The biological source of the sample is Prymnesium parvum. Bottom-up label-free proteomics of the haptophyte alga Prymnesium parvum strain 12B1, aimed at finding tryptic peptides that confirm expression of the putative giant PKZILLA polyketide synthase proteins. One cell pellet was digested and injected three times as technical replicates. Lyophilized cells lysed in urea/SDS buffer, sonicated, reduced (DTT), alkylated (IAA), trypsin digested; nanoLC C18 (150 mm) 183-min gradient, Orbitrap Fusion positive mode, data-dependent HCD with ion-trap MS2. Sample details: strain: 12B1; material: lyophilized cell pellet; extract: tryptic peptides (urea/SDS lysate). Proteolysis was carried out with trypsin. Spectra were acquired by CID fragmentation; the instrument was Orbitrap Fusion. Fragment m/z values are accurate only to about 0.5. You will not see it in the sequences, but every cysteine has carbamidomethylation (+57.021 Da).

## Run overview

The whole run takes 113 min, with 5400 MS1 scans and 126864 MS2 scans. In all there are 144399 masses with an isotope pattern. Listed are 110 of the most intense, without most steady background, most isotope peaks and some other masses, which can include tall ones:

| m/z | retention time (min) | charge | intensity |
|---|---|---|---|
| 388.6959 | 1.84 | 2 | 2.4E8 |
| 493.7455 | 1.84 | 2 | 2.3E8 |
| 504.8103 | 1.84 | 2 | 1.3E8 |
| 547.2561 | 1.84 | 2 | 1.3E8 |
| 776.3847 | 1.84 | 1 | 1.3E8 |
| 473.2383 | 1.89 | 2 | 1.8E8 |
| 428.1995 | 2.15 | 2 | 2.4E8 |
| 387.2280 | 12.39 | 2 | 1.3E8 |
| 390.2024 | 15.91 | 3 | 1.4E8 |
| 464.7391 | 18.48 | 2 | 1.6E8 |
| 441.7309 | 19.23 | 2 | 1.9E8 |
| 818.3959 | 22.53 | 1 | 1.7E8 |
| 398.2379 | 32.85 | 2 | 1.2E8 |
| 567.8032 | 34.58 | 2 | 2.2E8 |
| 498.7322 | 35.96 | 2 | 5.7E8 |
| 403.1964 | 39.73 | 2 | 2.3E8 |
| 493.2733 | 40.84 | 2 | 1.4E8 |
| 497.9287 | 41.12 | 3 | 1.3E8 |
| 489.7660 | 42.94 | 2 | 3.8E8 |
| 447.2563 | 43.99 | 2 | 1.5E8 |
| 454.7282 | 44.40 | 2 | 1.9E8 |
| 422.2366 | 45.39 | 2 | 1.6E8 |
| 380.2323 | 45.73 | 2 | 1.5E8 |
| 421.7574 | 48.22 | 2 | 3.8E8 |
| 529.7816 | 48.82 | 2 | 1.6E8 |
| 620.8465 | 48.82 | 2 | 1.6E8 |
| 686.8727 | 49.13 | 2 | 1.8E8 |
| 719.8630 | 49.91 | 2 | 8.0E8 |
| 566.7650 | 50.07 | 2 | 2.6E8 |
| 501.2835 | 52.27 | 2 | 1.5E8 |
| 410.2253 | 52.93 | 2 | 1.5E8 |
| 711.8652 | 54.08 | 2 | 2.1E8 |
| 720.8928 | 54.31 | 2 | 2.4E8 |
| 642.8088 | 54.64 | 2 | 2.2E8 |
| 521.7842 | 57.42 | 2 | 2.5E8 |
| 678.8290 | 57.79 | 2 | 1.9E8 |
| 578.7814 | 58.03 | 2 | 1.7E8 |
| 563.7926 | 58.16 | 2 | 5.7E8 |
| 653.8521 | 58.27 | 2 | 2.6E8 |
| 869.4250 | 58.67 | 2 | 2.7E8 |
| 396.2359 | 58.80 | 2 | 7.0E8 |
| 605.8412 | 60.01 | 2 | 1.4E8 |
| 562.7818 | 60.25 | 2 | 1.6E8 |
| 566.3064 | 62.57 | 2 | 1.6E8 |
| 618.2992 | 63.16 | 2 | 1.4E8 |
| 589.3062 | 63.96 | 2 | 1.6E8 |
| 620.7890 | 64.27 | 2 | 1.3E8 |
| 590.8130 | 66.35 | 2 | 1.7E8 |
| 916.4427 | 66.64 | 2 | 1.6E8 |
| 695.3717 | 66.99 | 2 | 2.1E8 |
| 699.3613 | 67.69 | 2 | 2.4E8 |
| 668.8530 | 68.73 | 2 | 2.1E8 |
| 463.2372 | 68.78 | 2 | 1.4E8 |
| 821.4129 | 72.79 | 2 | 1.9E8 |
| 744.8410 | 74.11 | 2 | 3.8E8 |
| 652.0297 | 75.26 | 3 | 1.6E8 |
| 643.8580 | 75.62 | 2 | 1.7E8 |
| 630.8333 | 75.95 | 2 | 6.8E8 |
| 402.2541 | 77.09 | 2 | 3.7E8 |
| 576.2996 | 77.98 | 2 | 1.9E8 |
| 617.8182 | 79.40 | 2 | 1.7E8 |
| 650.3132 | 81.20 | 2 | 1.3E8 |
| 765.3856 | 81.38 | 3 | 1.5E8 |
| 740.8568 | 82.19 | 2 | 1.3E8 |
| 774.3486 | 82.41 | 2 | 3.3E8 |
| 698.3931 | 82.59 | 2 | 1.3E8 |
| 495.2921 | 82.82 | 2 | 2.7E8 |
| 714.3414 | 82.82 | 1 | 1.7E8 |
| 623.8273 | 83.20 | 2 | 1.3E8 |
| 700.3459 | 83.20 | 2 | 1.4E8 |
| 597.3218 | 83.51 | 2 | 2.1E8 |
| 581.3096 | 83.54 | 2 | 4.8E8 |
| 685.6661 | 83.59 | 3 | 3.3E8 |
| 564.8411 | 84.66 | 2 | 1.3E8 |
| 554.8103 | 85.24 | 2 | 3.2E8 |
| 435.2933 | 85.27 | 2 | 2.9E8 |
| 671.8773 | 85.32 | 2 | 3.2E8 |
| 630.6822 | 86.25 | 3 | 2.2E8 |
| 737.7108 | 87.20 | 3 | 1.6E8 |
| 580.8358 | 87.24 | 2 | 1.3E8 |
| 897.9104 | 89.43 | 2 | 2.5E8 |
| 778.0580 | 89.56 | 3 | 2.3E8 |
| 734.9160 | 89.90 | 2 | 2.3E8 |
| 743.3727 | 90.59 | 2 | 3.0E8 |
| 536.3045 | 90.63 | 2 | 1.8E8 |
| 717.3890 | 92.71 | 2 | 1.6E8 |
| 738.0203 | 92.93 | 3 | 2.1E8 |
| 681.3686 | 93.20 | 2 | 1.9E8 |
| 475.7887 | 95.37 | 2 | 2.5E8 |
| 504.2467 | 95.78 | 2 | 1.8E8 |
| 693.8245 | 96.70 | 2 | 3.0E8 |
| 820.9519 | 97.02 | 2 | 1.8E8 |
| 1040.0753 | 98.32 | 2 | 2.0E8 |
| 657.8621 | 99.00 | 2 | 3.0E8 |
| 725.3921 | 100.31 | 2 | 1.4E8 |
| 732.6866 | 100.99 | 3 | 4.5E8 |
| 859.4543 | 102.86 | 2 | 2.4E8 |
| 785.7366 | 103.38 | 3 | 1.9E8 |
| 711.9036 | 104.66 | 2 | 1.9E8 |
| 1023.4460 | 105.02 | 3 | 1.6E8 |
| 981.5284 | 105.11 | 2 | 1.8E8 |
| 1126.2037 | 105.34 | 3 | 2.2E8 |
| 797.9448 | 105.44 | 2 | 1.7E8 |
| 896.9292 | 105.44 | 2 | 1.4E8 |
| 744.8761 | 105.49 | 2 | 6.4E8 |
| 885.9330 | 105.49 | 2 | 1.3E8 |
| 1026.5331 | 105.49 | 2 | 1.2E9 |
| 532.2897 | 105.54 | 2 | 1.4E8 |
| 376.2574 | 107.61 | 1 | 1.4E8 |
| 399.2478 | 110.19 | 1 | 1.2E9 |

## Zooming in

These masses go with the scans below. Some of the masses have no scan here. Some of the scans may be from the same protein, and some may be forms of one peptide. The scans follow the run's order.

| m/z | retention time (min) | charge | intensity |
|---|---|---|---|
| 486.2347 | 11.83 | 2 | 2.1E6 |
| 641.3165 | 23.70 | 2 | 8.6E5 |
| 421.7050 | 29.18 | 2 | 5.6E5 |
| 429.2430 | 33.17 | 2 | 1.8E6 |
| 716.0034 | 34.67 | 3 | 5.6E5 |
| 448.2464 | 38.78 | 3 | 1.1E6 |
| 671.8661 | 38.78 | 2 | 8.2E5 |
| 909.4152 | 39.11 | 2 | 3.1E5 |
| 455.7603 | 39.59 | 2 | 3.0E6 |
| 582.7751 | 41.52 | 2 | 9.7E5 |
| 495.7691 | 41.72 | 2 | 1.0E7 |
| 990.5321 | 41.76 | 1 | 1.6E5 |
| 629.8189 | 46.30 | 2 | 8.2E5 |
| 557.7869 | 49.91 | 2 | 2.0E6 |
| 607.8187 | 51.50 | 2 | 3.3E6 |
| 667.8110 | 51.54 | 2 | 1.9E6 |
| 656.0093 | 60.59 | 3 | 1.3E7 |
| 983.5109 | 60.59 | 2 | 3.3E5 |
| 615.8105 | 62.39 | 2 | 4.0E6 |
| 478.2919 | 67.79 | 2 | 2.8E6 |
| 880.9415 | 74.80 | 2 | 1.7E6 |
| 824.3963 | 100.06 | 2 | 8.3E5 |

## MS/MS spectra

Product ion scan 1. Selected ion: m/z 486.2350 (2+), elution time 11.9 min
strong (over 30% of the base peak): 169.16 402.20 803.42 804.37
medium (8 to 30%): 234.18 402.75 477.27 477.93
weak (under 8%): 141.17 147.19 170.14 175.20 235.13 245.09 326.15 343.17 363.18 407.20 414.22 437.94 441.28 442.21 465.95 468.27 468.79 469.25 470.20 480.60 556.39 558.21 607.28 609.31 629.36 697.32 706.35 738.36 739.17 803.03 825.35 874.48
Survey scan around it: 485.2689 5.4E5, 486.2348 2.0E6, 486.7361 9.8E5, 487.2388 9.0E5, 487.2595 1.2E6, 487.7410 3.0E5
Interpreted peaks: y(1) +K 147.19 | y(2) +S 234.18 | y(3) +E 363.18 | y(5) +ED 607.28 | y(6) +V 706.35 | y(7) +P 803.42 | y(7)++ 402.20 | y(8) +A 874.48 | y(8)++ 437.94 | b(2) +PA 169.16 | b(6) 609.31 | b(7) +E 738.36 | b(8) +S 825.35 | a(2) 141.17 | prec-H2O++ 477.27 | b(7) iso1 739.17 | y(7) iso1 804.37
Putative peptide: PAPVEDESK (near certain, 99%)

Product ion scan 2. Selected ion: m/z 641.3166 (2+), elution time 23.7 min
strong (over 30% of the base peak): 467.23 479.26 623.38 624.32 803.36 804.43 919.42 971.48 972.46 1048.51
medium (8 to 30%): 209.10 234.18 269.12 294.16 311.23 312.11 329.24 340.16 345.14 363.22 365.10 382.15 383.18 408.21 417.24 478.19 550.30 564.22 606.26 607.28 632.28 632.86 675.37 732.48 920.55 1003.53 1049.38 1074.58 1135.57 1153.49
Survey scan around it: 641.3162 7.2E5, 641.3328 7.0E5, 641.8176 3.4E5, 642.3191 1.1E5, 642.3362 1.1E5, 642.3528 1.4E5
Compared with scan 1, the neutral mass is about 310.16 Da heavier. The peaks in common include that scan's y(2), y(3), y(5) and y(7). Shifted by that mass: that scan's b(2) to 479.26 (b(5) here), b(6) to 919.42 (b(9) here), b(7) to 1048.51 (b(10) here), b(8) to 1135.57 (b(11) here).
Interpreted peaks: y(2) +SK 234.18 | y(3) +E 363.22 | y(4) +D 478.19 | y(5) +E 607.28 | y(7) +PV 803.36 | y(9) +PA 971.48 | y(10)++ +K 550.30 | b(3) +(pyro)-QAK 311.23 | b(4) +P 408.21 | b(5) +A 479.26 | b(7) +PV 675.37 | b(9) +ED 919.42 | b(10) +E 1048.51 | b(11) +S 1135.57 | y(3)-H2O 345.14 | y(11)-NH3 1153.49 | b(3)-NH3 294.16 | prec-H2O++ 632.28 | b(9) iso1 920.55 | y(9) iso1 972.46 | b(10) iso1 1049.38
Putative peptide: (pyro)-QAKPAPVEDESK (near certain, 99%)

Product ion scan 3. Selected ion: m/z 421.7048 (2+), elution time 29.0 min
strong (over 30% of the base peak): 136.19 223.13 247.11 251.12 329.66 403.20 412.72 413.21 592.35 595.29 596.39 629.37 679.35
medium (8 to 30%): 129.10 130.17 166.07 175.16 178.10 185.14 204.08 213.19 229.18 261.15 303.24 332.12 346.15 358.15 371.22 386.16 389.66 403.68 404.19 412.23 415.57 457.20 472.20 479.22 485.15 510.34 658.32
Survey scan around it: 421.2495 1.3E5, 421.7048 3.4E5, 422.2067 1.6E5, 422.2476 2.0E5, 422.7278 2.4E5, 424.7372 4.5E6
Interpreted peaks: y(2) +GK 204.08 | y(3) +G 261.15 | y(4) +A 332.12 | y(5) +M(ox) 479.22 | y(6) +L 592.35 | y(7) +S 679.35 | b(2) +YS 251.12 | y(1)-H2O 129.10 | b(3)-H2O 346.15 | a(2) 223.13 | prec-H2O++ 412.72
Putative peptide: YSLM(ox)AGGK (near certain, 99%)

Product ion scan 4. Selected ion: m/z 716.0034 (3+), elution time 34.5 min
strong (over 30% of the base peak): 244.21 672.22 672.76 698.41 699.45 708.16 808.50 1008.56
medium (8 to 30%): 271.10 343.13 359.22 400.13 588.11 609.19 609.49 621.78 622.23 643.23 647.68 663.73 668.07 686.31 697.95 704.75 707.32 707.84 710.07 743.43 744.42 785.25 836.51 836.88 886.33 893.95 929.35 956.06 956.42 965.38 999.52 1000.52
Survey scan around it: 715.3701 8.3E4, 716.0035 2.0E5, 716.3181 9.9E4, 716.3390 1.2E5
Interpreted peaks: y(12)++ 622.23 | y(13)++ +T 672.22 | y(14)++ +A 708.16 | y(19)++ 929.35 | b(20)++ 965.38 | b(4)-H2O 343.13 | b(9)-H2O 785.25 | b(10)-H2O 886.33 | b(20)-H2O++ 956.06 | b(7)-H2O or y(6)-H2O 643.23 | y(17)++ or b(18)++ 836.51 | prec-H2O+++ 710.07
Putative peptide: MGTANGEAATPSNPSVADKEAK (very likely, 90%)

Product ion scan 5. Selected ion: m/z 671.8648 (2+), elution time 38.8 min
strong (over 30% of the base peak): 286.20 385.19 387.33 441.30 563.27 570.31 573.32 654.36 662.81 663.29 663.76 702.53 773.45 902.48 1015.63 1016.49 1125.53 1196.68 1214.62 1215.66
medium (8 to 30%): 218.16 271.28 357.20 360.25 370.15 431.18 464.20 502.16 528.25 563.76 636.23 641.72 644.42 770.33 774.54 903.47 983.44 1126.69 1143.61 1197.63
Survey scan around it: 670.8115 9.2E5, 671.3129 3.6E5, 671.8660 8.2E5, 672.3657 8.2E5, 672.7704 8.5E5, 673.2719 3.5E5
Interpreted peaks: y(2) +AK 218.16 | y(4) +AA 360.25 | y(5) +A 431.18 | y(6) +A 502.16 | y(7) +A 573.32 | y(8) +E 702.53 | y(9) +A 773.45 | y(9)++ 387.33 | y(10) +E 902.48 | y(11) +L 1015.63 | y(12) +Q 1143.61 | y(13) +A 1214.62 | b(4) 441.30 | b(5) +E 570.31 | b(7) +AE 770.33 | b(10) +AAA 983.44 | b(12) +AA 1125.53 | b(13) +A 1196.68 | y(3)-H2O 271.28 | b(12)++ or y(12)-H2O++ 563.27 | prec-H2O++ 662.81 | y(9) iso1 774.54 | y(10) iso1 903.47 | y(11) iso1 1016.49 | b(12) iso1 1126.69 | y(13) iso1 1215.66
Putative peptide: KAQLEAEAAAAAAK (near certain, 99%)

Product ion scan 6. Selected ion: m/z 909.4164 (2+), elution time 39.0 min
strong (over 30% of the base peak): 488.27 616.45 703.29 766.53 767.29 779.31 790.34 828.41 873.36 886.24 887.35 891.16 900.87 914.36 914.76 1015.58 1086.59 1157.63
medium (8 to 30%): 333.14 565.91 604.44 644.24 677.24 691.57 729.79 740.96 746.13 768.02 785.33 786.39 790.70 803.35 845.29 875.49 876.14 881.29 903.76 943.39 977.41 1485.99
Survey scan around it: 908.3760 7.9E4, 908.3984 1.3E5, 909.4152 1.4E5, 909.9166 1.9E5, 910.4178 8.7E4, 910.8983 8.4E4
Interpreted peaks: y(3) +ADK 333.14 | y(6) +PSV 616.45 | y(9) +PSN 914.76 | y(10) +T 1015.58 | y(11) +A 1086.59 | y(12) +A 1157.63 | y(15)++ +NGE 729.79 | b(9) 803.35 | b(7)-NH3 644.24 | b(9)-H2O 785.33 | b(9)-NH3 786.39 | prec-H2O++ 900.87
Putative peptide: MGTANGEAATPSNPSVADK (very likely, 90%)

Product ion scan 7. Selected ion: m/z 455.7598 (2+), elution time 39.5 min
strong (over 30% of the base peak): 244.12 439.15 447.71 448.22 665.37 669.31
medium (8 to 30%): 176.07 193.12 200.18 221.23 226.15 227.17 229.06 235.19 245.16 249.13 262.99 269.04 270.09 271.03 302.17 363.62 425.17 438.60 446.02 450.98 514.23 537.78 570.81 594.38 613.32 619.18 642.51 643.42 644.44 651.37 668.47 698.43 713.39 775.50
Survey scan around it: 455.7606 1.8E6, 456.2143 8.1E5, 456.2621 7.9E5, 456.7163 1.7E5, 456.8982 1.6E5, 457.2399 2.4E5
Interpreted peaks: none made
Putative peptide: no peptide assigned

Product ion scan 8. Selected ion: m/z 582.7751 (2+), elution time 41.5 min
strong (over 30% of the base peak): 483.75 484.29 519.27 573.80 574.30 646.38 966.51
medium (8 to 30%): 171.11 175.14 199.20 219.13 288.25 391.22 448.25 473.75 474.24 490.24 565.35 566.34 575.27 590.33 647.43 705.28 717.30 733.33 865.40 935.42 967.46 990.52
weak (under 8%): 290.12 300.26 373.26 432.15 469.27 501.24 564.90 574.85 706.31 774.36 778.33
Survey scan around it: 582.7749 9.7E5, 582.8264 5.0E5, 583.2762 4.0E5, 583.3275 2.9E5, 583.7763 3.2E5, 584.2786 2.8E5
Interpreted peaks: y(1) +R 175.14 | y(2) +L 288.25 | y(3) +C 448.25 | y(4) +A 519.27 | y(5) +A 590.33 | y(6) +D 705.28 | y(7) +C 865.40 | y(8) +T 966.51 | y(8)++ 483.75 | b(2) +VV 199.20 | b(3) +T 300.26 | b(5) +CD 575.27 | b(6) +A 646.38 | b(7) +A 717.30 | b(9) +CL 990.52 | y(4)-H2O 501.24 | a(2) 171.11 | a(4) 432.15 | prec-H2O++ 573.80 | b(6) iso1 647.43 | y(8) iso1 967.46
Putative peptide: VVTCDAACLR (near certain, 99%)

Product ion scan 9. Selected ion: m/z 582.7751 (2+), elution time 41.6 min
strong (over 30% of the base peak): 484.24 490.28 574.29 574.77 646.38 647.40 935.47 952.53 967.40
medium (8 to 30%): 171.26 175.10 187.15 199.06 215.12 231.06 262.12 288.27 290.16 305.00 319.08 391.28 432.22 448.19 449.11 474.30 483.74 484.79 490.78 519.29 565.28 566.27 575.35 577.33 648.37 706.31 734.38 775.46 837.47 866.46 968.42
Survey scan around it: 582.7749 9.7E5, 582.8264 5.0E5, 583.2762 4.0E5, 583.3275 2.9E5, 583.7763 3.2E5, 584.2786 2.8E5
Same precursor as scan 8 and at about the same time. The peaks in common include scan 8's b(2), b(6), y(1), y(2), y(3), y(4) and y(8)++.
Interpreted peaks: y(1) +R 175.10 | y(2) +L 288.27 | y(3) +C 448.19 | y(4) +A 519.29 | y(8)++ 483.74 | b(2) +VV 199.06 | b(6) 646.38 | a(2) 171.26 | a(4) 432.22
Putative peptide: VVTCDAACLR (near certain, 99%)

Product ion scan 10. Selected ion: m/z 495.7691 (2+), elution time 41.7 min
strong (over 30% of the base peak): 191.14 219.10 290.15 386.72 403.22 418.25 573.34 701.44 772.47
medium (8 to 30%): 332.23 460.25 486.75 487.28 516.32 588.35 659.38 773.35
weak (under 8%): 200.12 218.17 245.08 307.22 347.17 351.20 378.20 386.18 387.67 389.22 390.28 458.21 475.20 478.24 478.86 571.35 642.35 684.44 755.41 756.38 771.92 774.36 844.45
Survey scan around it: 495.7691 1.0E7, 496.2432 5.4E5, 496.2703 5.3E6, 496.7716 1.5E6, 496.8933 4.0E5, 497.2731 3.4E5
Interpreted peaks: y(2) +AK 218.17 | y(3) +N 332.23 | y(4) +A 403.22 | y(5) +L 516.32 | y(6) +G 573.34 | y(7) +Q 701.44 | y(7)++ 351.20 | y(8) +A 772.47 | y(8)++ 386.72 | y(9)++ +F 460.25 | b(2) +AF 219.10 | b(3) +A 290.15 | b(4) +Q 418.25 | b(5) +G 475.20 | b(6) +L 588.35 | b(7) +A 659.38 | b(9) +NA 844.45 | y(2)-H2O 200.12 | y(4)-NH3 386.18 | y(7)-NH3 684.44 | b(5)-NH3 458.21 | b(6)-NH3 571.35 | b(7)-NH3 642.35 | a(2) 191.14 | a(4) 390.28 | prec-H2O++ 486.75
Putative peptide: AFAQGLANAK (near certain, 99%)

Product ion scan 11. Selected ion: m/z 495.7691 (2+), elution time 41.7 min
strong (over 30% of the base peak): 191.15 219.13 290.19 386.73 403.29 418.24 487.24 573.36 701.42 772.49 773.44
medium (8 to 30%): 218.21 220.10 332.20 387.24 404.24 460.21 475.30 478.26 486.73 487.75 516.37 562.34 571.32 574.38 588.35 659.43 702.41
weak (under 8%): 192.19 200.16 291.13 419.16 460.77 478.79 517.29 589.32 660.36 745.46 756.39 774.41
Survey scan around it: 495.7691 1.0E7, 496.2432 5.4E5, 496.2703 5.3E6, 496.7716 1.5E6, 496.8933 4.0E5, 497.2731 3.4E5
The same precursor as scan 10 and at about the same time. The peaks in common include scan 10's y(3), y(4), y(5), y(6), y(7), y(8), y(8)++ and y(9)++.
Interpreted peaks: y(2) +AK 218.21 | y(3) +N 332.20 | y(4) +A 403.29 | y(5) +L 516.37 | y(6) +G 573.36 | y(7) +Q 701.42 | y(8) +A 772.49 | y(8)++ 386.73 | y(9)++ +F 460.21 | b(2) +AF 219.13 | b(3) +A 290.19 | b(4) +Q 418.24 | b(5) +G 475.30 | b(6) +L 588.35 | b(7) +A 659.43 | y(2)-H2O 200.16 | b(6)-NH3 571.32 | b(8)-NH3 756.39 | a(2) 191.15 | a(8) 745.46 | prec-H2O++ 487.24 | y(4) iso1 404.24 | b(4) iso1 419.16 | y(5) iso1 517.29 | y(6) iso1 574.38 | b(6) iso1 589.32 | b(7) iso1 660.36 | y(7) iso1 702.41
Putative peptide: AFAQGLANAK (near certain, 99%)

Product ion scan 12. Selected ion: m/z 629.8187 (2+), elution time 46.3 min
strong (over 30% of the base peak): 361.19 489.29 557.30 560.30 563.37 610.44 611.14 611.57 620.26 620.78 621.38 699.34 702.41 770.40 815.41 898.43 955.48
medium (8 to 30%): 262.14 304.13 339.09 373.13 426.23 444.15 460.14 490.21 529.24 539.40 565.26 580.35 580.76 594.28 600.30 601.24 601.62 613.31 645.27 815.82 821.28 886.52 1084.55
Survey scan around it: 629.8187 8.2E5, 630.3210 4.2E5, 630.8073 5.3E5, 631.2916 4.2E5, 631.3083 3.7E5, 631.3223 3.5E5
Interpreted peaks: y(2) +ER 304.13 | y(3) +G 361.19 | y(4) +Q 489.29 | y(5) +A 560.30 | y(7) +AA 702.41 | y(8) +L 815.41 | y(9) +A 886.52 | y(12)++ +SDA 580.35 | b(4) 373.13 | b(5) +A 444.15 | b(6) +L 557.30 | b(8) +AA 699.34 | b(9) +A 770.40 | b(10) +Q 898.43 | b(11) +G 955.48 | b(12) +E 1084.55 | y(6)-H2O 613.31 | b(5)-H2O 426.23 | a(7) 600.30 | prec-H2O++ 620.78 | y(4) iso1 490.21
Putative peptide: VSDAALAAAQGER (near certain, 99%)

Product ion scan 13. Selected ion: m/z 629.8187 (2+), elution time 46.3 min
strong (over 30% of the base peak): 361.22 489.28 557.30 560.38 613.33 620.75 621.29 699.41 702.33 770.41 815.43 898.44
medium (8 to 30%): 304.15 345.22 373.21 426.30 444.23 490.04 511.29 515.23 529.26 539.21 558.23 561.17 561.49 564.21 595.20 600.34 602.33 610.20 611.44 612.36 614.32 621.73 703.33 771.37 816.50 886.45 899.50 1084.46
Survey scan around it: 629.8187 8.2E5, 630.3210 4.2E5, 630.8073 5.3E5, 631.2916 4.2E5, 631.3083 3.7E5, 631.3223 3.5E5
The same precursor as scan 12 and at about the same time. The peaks in common include scan 12's b(12), y(2), y(3), y(4), y(5), y(7), y(8) and y(9).
Interpreted peaks: y(2) +ER 304.15 | y(3) +G 361.22 | y(4) +Q 489.28 | y(5) +A 560.38 | y(7) +AA 702.33 | y(8) +L 815.43 | y(9) +A 886.45 | b(4) 373.21 | b(5) +A 444.23 | b(6) +L 557.30 | b(8) +AA 699.41 | b(9) +A 770.41 | b(10) +Q 898.44 | b(12) +GE 1084.46 | b(5)-H2O 426.30 | b(6)-H2O 539.21 | a(4) 345.22 | a(6) 529.26 | a(7) 600.34 | prec-H2O++ 621.29 | b(6) iso1 558.23 | y(7) iso1 703.33 | b(9) iso1 771.37 | y(8) iso1 816.50 | b(10) iso1 899.50
Putative peptide: VSDAALAAAQGER (near certain, 99%)

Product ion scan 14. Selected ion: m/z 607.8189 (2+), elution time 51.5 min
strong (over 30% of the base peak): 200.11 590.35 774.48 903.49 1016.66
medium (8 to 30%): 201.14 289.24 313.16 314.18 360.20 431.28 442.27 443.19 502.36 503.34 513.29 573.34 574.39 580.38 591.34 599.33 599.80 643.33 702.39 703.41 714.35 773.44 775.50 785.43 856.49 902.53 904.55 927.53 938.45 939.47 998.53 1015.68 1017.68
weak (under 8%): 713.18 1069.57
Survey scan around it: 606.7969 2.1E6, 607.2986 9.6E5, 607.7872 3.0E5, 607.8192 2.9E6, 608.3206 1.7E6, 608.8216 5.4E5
Against scan 5, the neutral mass is about 128.09 Da lighter. Shared peaks include scan 5's y(4), y(5), y(6), y(7), y(8), y(9), y(10) and y(11). Moved by the same mass: that scan's b(4) to 313.16 (b(3) here), b(5) to 442.27 (b(4) here).
Interpreted peaks: y(3) +AAK 289.24 | y(4) +A 360.20 | y(5) +A 431.28 | y(6) +A 502.36 | y(7) +A 573.34 | y(8) +E 702.39 | y(9) +A 773.44 | y(10) +E 902.53 | y(11) +L 1015.68 | b(2) +AQ 200.11 | b(3) +L 313.16 | b(4) +E 442.27 | b(5) +A 513.29 | b(7) +EA 713.18 | y(11)-NH3 998.53
Putative peptide: AQLEAEAAAAAAK (near certain, 99%)

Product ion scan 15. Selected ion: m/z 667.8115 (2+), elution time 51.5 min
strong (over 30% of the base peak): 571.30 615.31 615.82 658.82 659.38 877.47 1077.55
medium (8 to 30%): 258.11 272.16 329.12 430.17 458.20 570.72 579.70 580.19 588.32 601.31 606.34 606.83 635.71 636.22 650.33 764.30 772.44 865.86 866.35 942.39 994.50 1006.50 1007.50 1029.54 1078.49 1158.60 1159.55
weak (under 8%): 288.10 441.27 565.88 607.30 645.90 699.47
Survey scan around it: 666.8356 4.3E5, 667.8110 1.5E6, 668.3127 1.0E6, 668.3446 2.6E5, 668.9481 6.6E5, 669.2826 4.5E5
Interpreted peaks: y(6) 636.22 | y(7) +K 764.30 | y(8) +L 877.47 | y(9) +E 1006.50 | y(10) +A 1077.55 | b(2) +WA 258.11 | b(3) +A 329.12 | b(4) +E 458.20 | b(5) +L 571.30 | b(6) +K 699.47 | b(8) +QD 942.39 | b(9) +S 1029.54 | b(10) +E 1158.60 | b(11)++ +A 615.31 | y(3)-H2O 288.10 | y(11)-H2O++ 565.88 | b(4)-NH3 441.27 | a(4) 430.17 | prec-H2O++ 658.82 | y(9) iso1 1007.50 | y(10) iso1 1078.49 | b(10) iso1 1159.55
Putative peptide: WAAELKQDSEAS (near certain, 99%)

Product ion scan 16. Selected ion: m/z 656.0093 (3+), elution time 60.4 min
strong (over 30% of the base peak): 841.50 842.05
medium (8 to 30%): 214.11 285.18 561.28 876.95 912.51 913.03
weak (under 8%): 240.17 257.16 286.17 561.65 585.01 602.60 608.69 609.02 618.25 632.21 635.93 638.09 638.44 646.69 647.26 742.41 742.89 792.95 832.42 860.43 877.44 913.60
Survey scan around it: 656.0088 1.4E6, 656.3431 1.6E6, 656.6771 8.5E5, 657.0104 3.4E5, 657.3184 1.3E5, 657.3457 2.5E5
Interpreted peaks: y(16)++ 841.50 | y(16)+++ 561.28 | y(17)++ +A 876.95 | y(18)++ +A 912.51 | y(18)+++ 608.69 | b(3) +AAA 214.11 | b(4) +A 285.18 | a(4) 257.16
Putative peptide: AAAAPTGAVADEEKPGLLER (very likely, 90%)

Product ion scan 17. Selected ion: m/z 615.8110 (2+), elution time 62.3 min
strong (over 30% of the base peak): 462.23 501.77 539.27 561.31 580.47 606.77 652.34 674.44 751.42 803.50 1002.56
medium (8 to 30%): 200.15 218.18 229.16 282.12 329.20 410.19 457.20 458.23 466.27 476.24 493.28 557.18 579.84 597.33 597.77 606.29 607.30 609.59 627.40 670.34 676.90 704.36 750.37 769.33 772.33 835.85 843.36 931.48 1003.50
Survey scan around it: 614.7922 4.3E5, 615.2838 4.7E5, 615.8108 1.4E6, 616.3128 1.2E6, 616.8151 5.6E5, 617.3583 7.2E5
Interpreted peaks: y(2) +AK 218.18 | y(4) +DE 462.23 | y(5) +V 561.31 | y(6) +L 674.44 | y(7) +E 803.50 | y(8) +Q 931.48 | y(8)++ 466.27 | y(9) +A 1002.56 | y(9)++ 501.77 | b(2) +EV 229.16 | b(5) +AQE 557.18 | b(6) +L 670.34 | b(7) +V 769.33 | y(2)-H2O 200.15 | y(3)-H2O 329.20 | b(3)-H2O 282.12 | b(4)-H2O 410.19 | b(5)-H2O 539.27 | b(6)-H2O 652.34 | b(7)-H2O 751.42 | prec-H2O++ 606.77 | y(9) iso1 1003.50
Putative peptide: EVAQELVDEAK (near certain, 99%)

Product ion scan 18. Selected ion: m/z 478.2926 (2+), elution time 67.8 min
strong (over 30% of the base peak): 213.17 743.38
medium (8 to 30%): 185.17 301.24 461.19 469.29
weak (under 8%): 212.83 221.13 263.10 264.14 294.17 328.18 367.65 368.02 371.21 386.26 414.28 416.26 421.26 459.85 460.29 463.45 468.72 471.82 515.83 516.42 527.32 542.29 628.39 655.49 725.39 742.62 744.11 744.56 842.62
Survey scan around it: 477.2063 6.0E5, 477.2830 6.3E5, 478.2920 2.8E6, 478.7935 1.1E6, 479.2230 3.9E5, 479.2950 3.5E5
Interpreted peaks: y(3) +GPK 301.24 | y(4) +L 414.28 | y(5)++ +L 264.14 | y(6) +T 628.39 | y(7) +D 743.38 | y(8) +V 842.62 | b(2) +LV 213.17 | b(3) +D 328.18 | b(5) +TL 542.29 | b(6) +L 655.49 | a(2) 185.17 | prec-H2O++ 469.29
Putative peptide: LVDTLLGPK (near certain, 99%)

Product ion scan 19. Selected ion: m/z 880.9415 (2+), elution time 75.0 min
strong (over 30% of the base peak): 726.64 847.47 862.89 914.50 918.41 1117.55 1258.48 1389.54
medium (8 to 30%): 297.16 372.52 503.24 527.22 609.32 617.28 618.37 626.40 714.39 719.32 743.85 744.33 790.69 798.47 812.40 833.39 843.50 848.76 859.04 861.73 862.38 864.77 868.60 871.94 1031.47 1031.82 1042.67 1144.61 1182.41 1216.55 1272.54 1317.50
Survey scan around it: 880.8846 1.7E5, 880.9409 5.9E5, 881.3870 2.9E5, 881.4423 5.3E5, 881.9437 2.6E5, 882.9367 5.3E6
Interpreted peaks: y(4) 503.24 | y(6) +TD 719.32 | y(8) +GA 847.47 | y(9) +A 918.41 | y(10) +L 1031.47 | y(11) +I 1144.61 | y(13) +GA 1272.54 | b(7) 617.28 | b(9) +IL 843.50 | b(10) +A 914.50 | b(12) +GA 1042.67 | b(14) +TD 1258.48 | prec-H2O++ 871.94
Putative peptide: AAVSCGAILAGATDEQVK (near certain, 99%)

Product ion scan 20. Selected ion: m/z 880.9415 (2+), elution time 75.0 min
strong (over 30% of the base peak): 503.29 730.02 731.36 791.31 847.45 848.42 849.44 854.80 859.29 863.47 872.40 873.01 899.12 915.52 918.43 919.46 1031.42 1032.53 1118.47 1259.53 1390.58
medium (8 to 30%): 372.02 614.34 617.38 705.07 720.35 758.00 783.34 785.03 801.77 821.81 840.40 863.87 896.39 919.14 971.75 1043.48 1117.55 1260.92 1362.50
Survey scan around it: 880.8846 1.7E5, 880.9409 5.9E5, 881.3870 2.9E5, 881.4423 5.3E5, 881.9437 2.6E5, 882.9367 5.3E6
Same precursor as scan 19 and at about the same time. Recurring here: that scan's b(7), y(4), y(8), y(9) and y(10).
Interpreted peaks: y(4) 503.29 | y(8) 847.45 | y(9) +A 918.43 | y(10) +L 1031.42 | b(7) 617.38 | b(10)-H2O 896.39 | y(8) iso1 848.42
Putative peptide: AAVSCGAILAGATDEQVK (very likely, 90%)

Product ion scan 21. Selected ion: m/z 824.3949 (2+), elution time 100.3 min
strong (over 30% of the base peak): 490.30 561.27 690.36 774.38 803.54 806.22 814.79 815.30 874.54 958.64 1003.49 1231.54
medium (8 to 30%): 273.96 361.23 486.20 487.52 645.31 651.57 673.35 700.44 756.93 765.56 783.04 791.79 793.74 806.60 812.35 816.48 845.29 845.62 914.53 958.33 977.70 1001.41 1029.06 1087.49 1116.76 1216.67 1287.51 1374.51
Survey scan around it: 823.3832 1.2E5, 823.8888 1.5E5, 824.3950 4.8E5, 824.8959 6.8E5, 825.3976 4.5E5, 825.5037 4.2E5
Interpreted peaks: y(2) +VR 273.96 | y(3) +S 361.23 | y(4) +E 490.30 | y(5) +A 561.27 | y(6) +E 690.36 | y(7) +I 803.54 | y(8) +A 874.54 | y(9) +E 1003.49 | y(10) +L 1116.76 | y(11) +D 1231.54 | b(6) 645.31 | b(7) +E 774.38 | b(8) +A 845.29 | b(9) +I 958.64 | b(10) +E 1087.49 | b(12) +AE 1287.51 | b(13) +S 1374.51 | y(6)-NH3 673.35 | prec-H2O++ 815.30
Putative peptide: ADMVDLEAIEAESVR (near certain, 99%)

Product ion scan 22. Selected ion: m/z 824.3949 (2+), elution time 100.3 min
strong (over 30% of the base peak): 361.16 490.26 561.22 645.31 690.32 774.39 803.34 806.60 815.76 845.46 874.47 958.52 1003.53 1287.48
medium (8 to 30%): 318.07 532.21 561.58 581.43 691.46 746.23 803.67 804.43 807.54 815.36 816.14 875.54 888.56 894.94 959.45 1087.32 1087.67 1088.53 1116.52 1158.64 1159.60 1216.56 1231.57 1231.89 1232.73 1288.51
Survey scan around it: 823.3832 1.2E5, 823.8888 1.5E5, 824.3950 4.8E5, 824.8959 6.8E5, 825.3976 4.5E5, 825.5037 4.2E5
The same precursor as scan 21 and at about the same time. Shared peaks include that scan's y(4), y(5), y(6), y(7), y(8), y(9), y(10) and y(11).
Interpreted peaks: y(3) +SVR 361.16 | y(4) +E 490.26 | y(5) +A 561.22 | y(6) +E 690.32 | y(7) +I 803.34 | y(8) +A 874.47 | y(9) +E 1003.53 | y(10) +L 1116.52 | y(11) +D 1231.57 | b(3) +ADM 318.07 | b(5) +VD 532.21 | b(6) +L 645.31 | b(7) +E 774.39 | b(8) +A 845.46 | b(9) +I 958.52 | b(10) +E 1087.67 | b(11) +A 1158.64 | b(12) +E 1287.48 | prec-H2O++ 815.76 | y(6) iso1 691.46 | y(8) iso1 875.54 | b(9) iso1 959.45 | b(11) iso1 1159.60 | b(12) iso1 1288.51
Putative peptide: ADMVDLEAIEAESVR (near certain, 99%)

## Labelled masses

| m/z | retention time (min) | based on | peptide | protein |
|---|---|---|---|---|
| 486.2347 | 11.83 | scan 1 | PAPVEDESK | Ribosome biogenesis protein NOP53 (A0AB34IL11) |
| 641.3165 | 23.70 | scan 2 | (pyro)-QAKPAPVEDESK | Ribosome biogenesis protein NOP53 (A0AB34IL11) |
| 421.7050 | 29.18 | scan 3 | YSLM(ox)AGGK | Geranylgeranyl diphosphate synthase (A0AB34JU98) |
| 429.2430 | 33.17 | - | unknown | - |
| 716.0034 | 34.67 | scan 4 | MGTANGEAATPSNPSVADKEAK | SEC63 domain-containing protein (A0AB34JPU0) |
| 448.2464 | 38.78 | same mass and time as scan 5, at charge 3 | KAQLEAEAAAAAAK | Ribosome biogenesis protein NOP53 (A0AB34IL11) |
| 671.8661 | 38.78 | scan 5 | KAQLEAEAAAAAAK | Ribosome biogenesis protein NOP53 (A0AB34IL11) |
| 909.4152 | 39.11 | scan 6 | MGTANGEAATPSNPSVADK | SEC63 domain-containing protein (A0AB34JPU0) |
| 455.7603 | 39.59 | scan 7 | unknown | - |
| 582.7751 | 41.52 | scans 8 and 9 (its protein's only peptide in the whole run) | VVTCDAACLR | Alpha-galactosidase (A0AB34KD78) (rests on one peptide) |
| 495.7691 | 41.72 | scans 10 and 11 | AFAQGLANAK | Ribosome biogenesis protein NOP53 (A0AB34IL11) |
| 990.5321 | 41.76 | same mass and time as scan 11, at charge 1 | AFAQGLANAK | Ribosome biogenesis protein NOP53 (A0AB34IL11) |
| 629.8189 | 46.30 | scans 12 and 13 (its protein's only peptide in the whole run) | VSDAALAAAQGER | START domain-containing protein (A0AB34IE96) (rests on one peptide) |
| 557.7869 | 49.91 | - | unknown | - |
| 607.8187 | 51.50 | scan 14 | AQLEAEAAAAAAK | Ribosome biogenesis protein NOP53 (A0AB34IL11) |
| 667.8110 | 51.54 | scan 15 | WAAELKQDSEAS | Ribosome biogenesis protein NOP53 (A0AB34IL11) |
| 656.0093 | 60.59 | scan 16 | AAAAPTGAVADEEKPGLLER | Ribosome biogenesis protein NOP53 (A0AB34IL11) |
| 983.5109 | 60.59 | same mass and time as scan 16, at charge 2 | AAAAPTGAVADEEKPGLLER | Ribosome biogenesis protein NOP53 (A0AB34IL11) |
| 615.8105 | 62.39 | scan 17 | EVAQELVDEAK | Geranylgeranyl diphosphate synthase (A0AB34JU98) |
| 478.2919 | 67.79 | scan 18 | LVDTLLGPK | Translocation protein SEC62 (A0AB34JYK9) |
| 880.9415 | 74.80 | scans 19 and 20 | AAVSCGAILAGATDEQVK | Geranylgeranyl diphosphate synthase (A0AB34JU98) |
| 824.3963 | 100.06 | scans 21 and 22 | ADMVDLEAIEAESVR | SEC63 domain-containing protein (A0AB34JPU0) |

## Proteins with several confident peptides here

- Scans 1, 2, 5, 10, 11, 14, 15 and 16: 7 peptides of Ribosome biogenesis protein NOP53 (AB1Y20_013265, A0AB34IL11). These scans cover residues 122-141, 180-189, 224-235, 238-251 and 294-305 of its 305 residues.
- Scans 3, 17, 19 and 20: 3 peptides of Geranylgeranyl diphosphate synthase (AB1Y20_020703, A0AB34JU98). These scans cover residues 76-83, 226-243 and 298-308 of its 333 residues.
- Scans 4, 6, 21 and 22: 3 peptides of SEC63 domain-containing protein (AB1Y20_017934, A0AB34JPU0). These scans cover residues 18-39 and 165-179 of its 467 residues.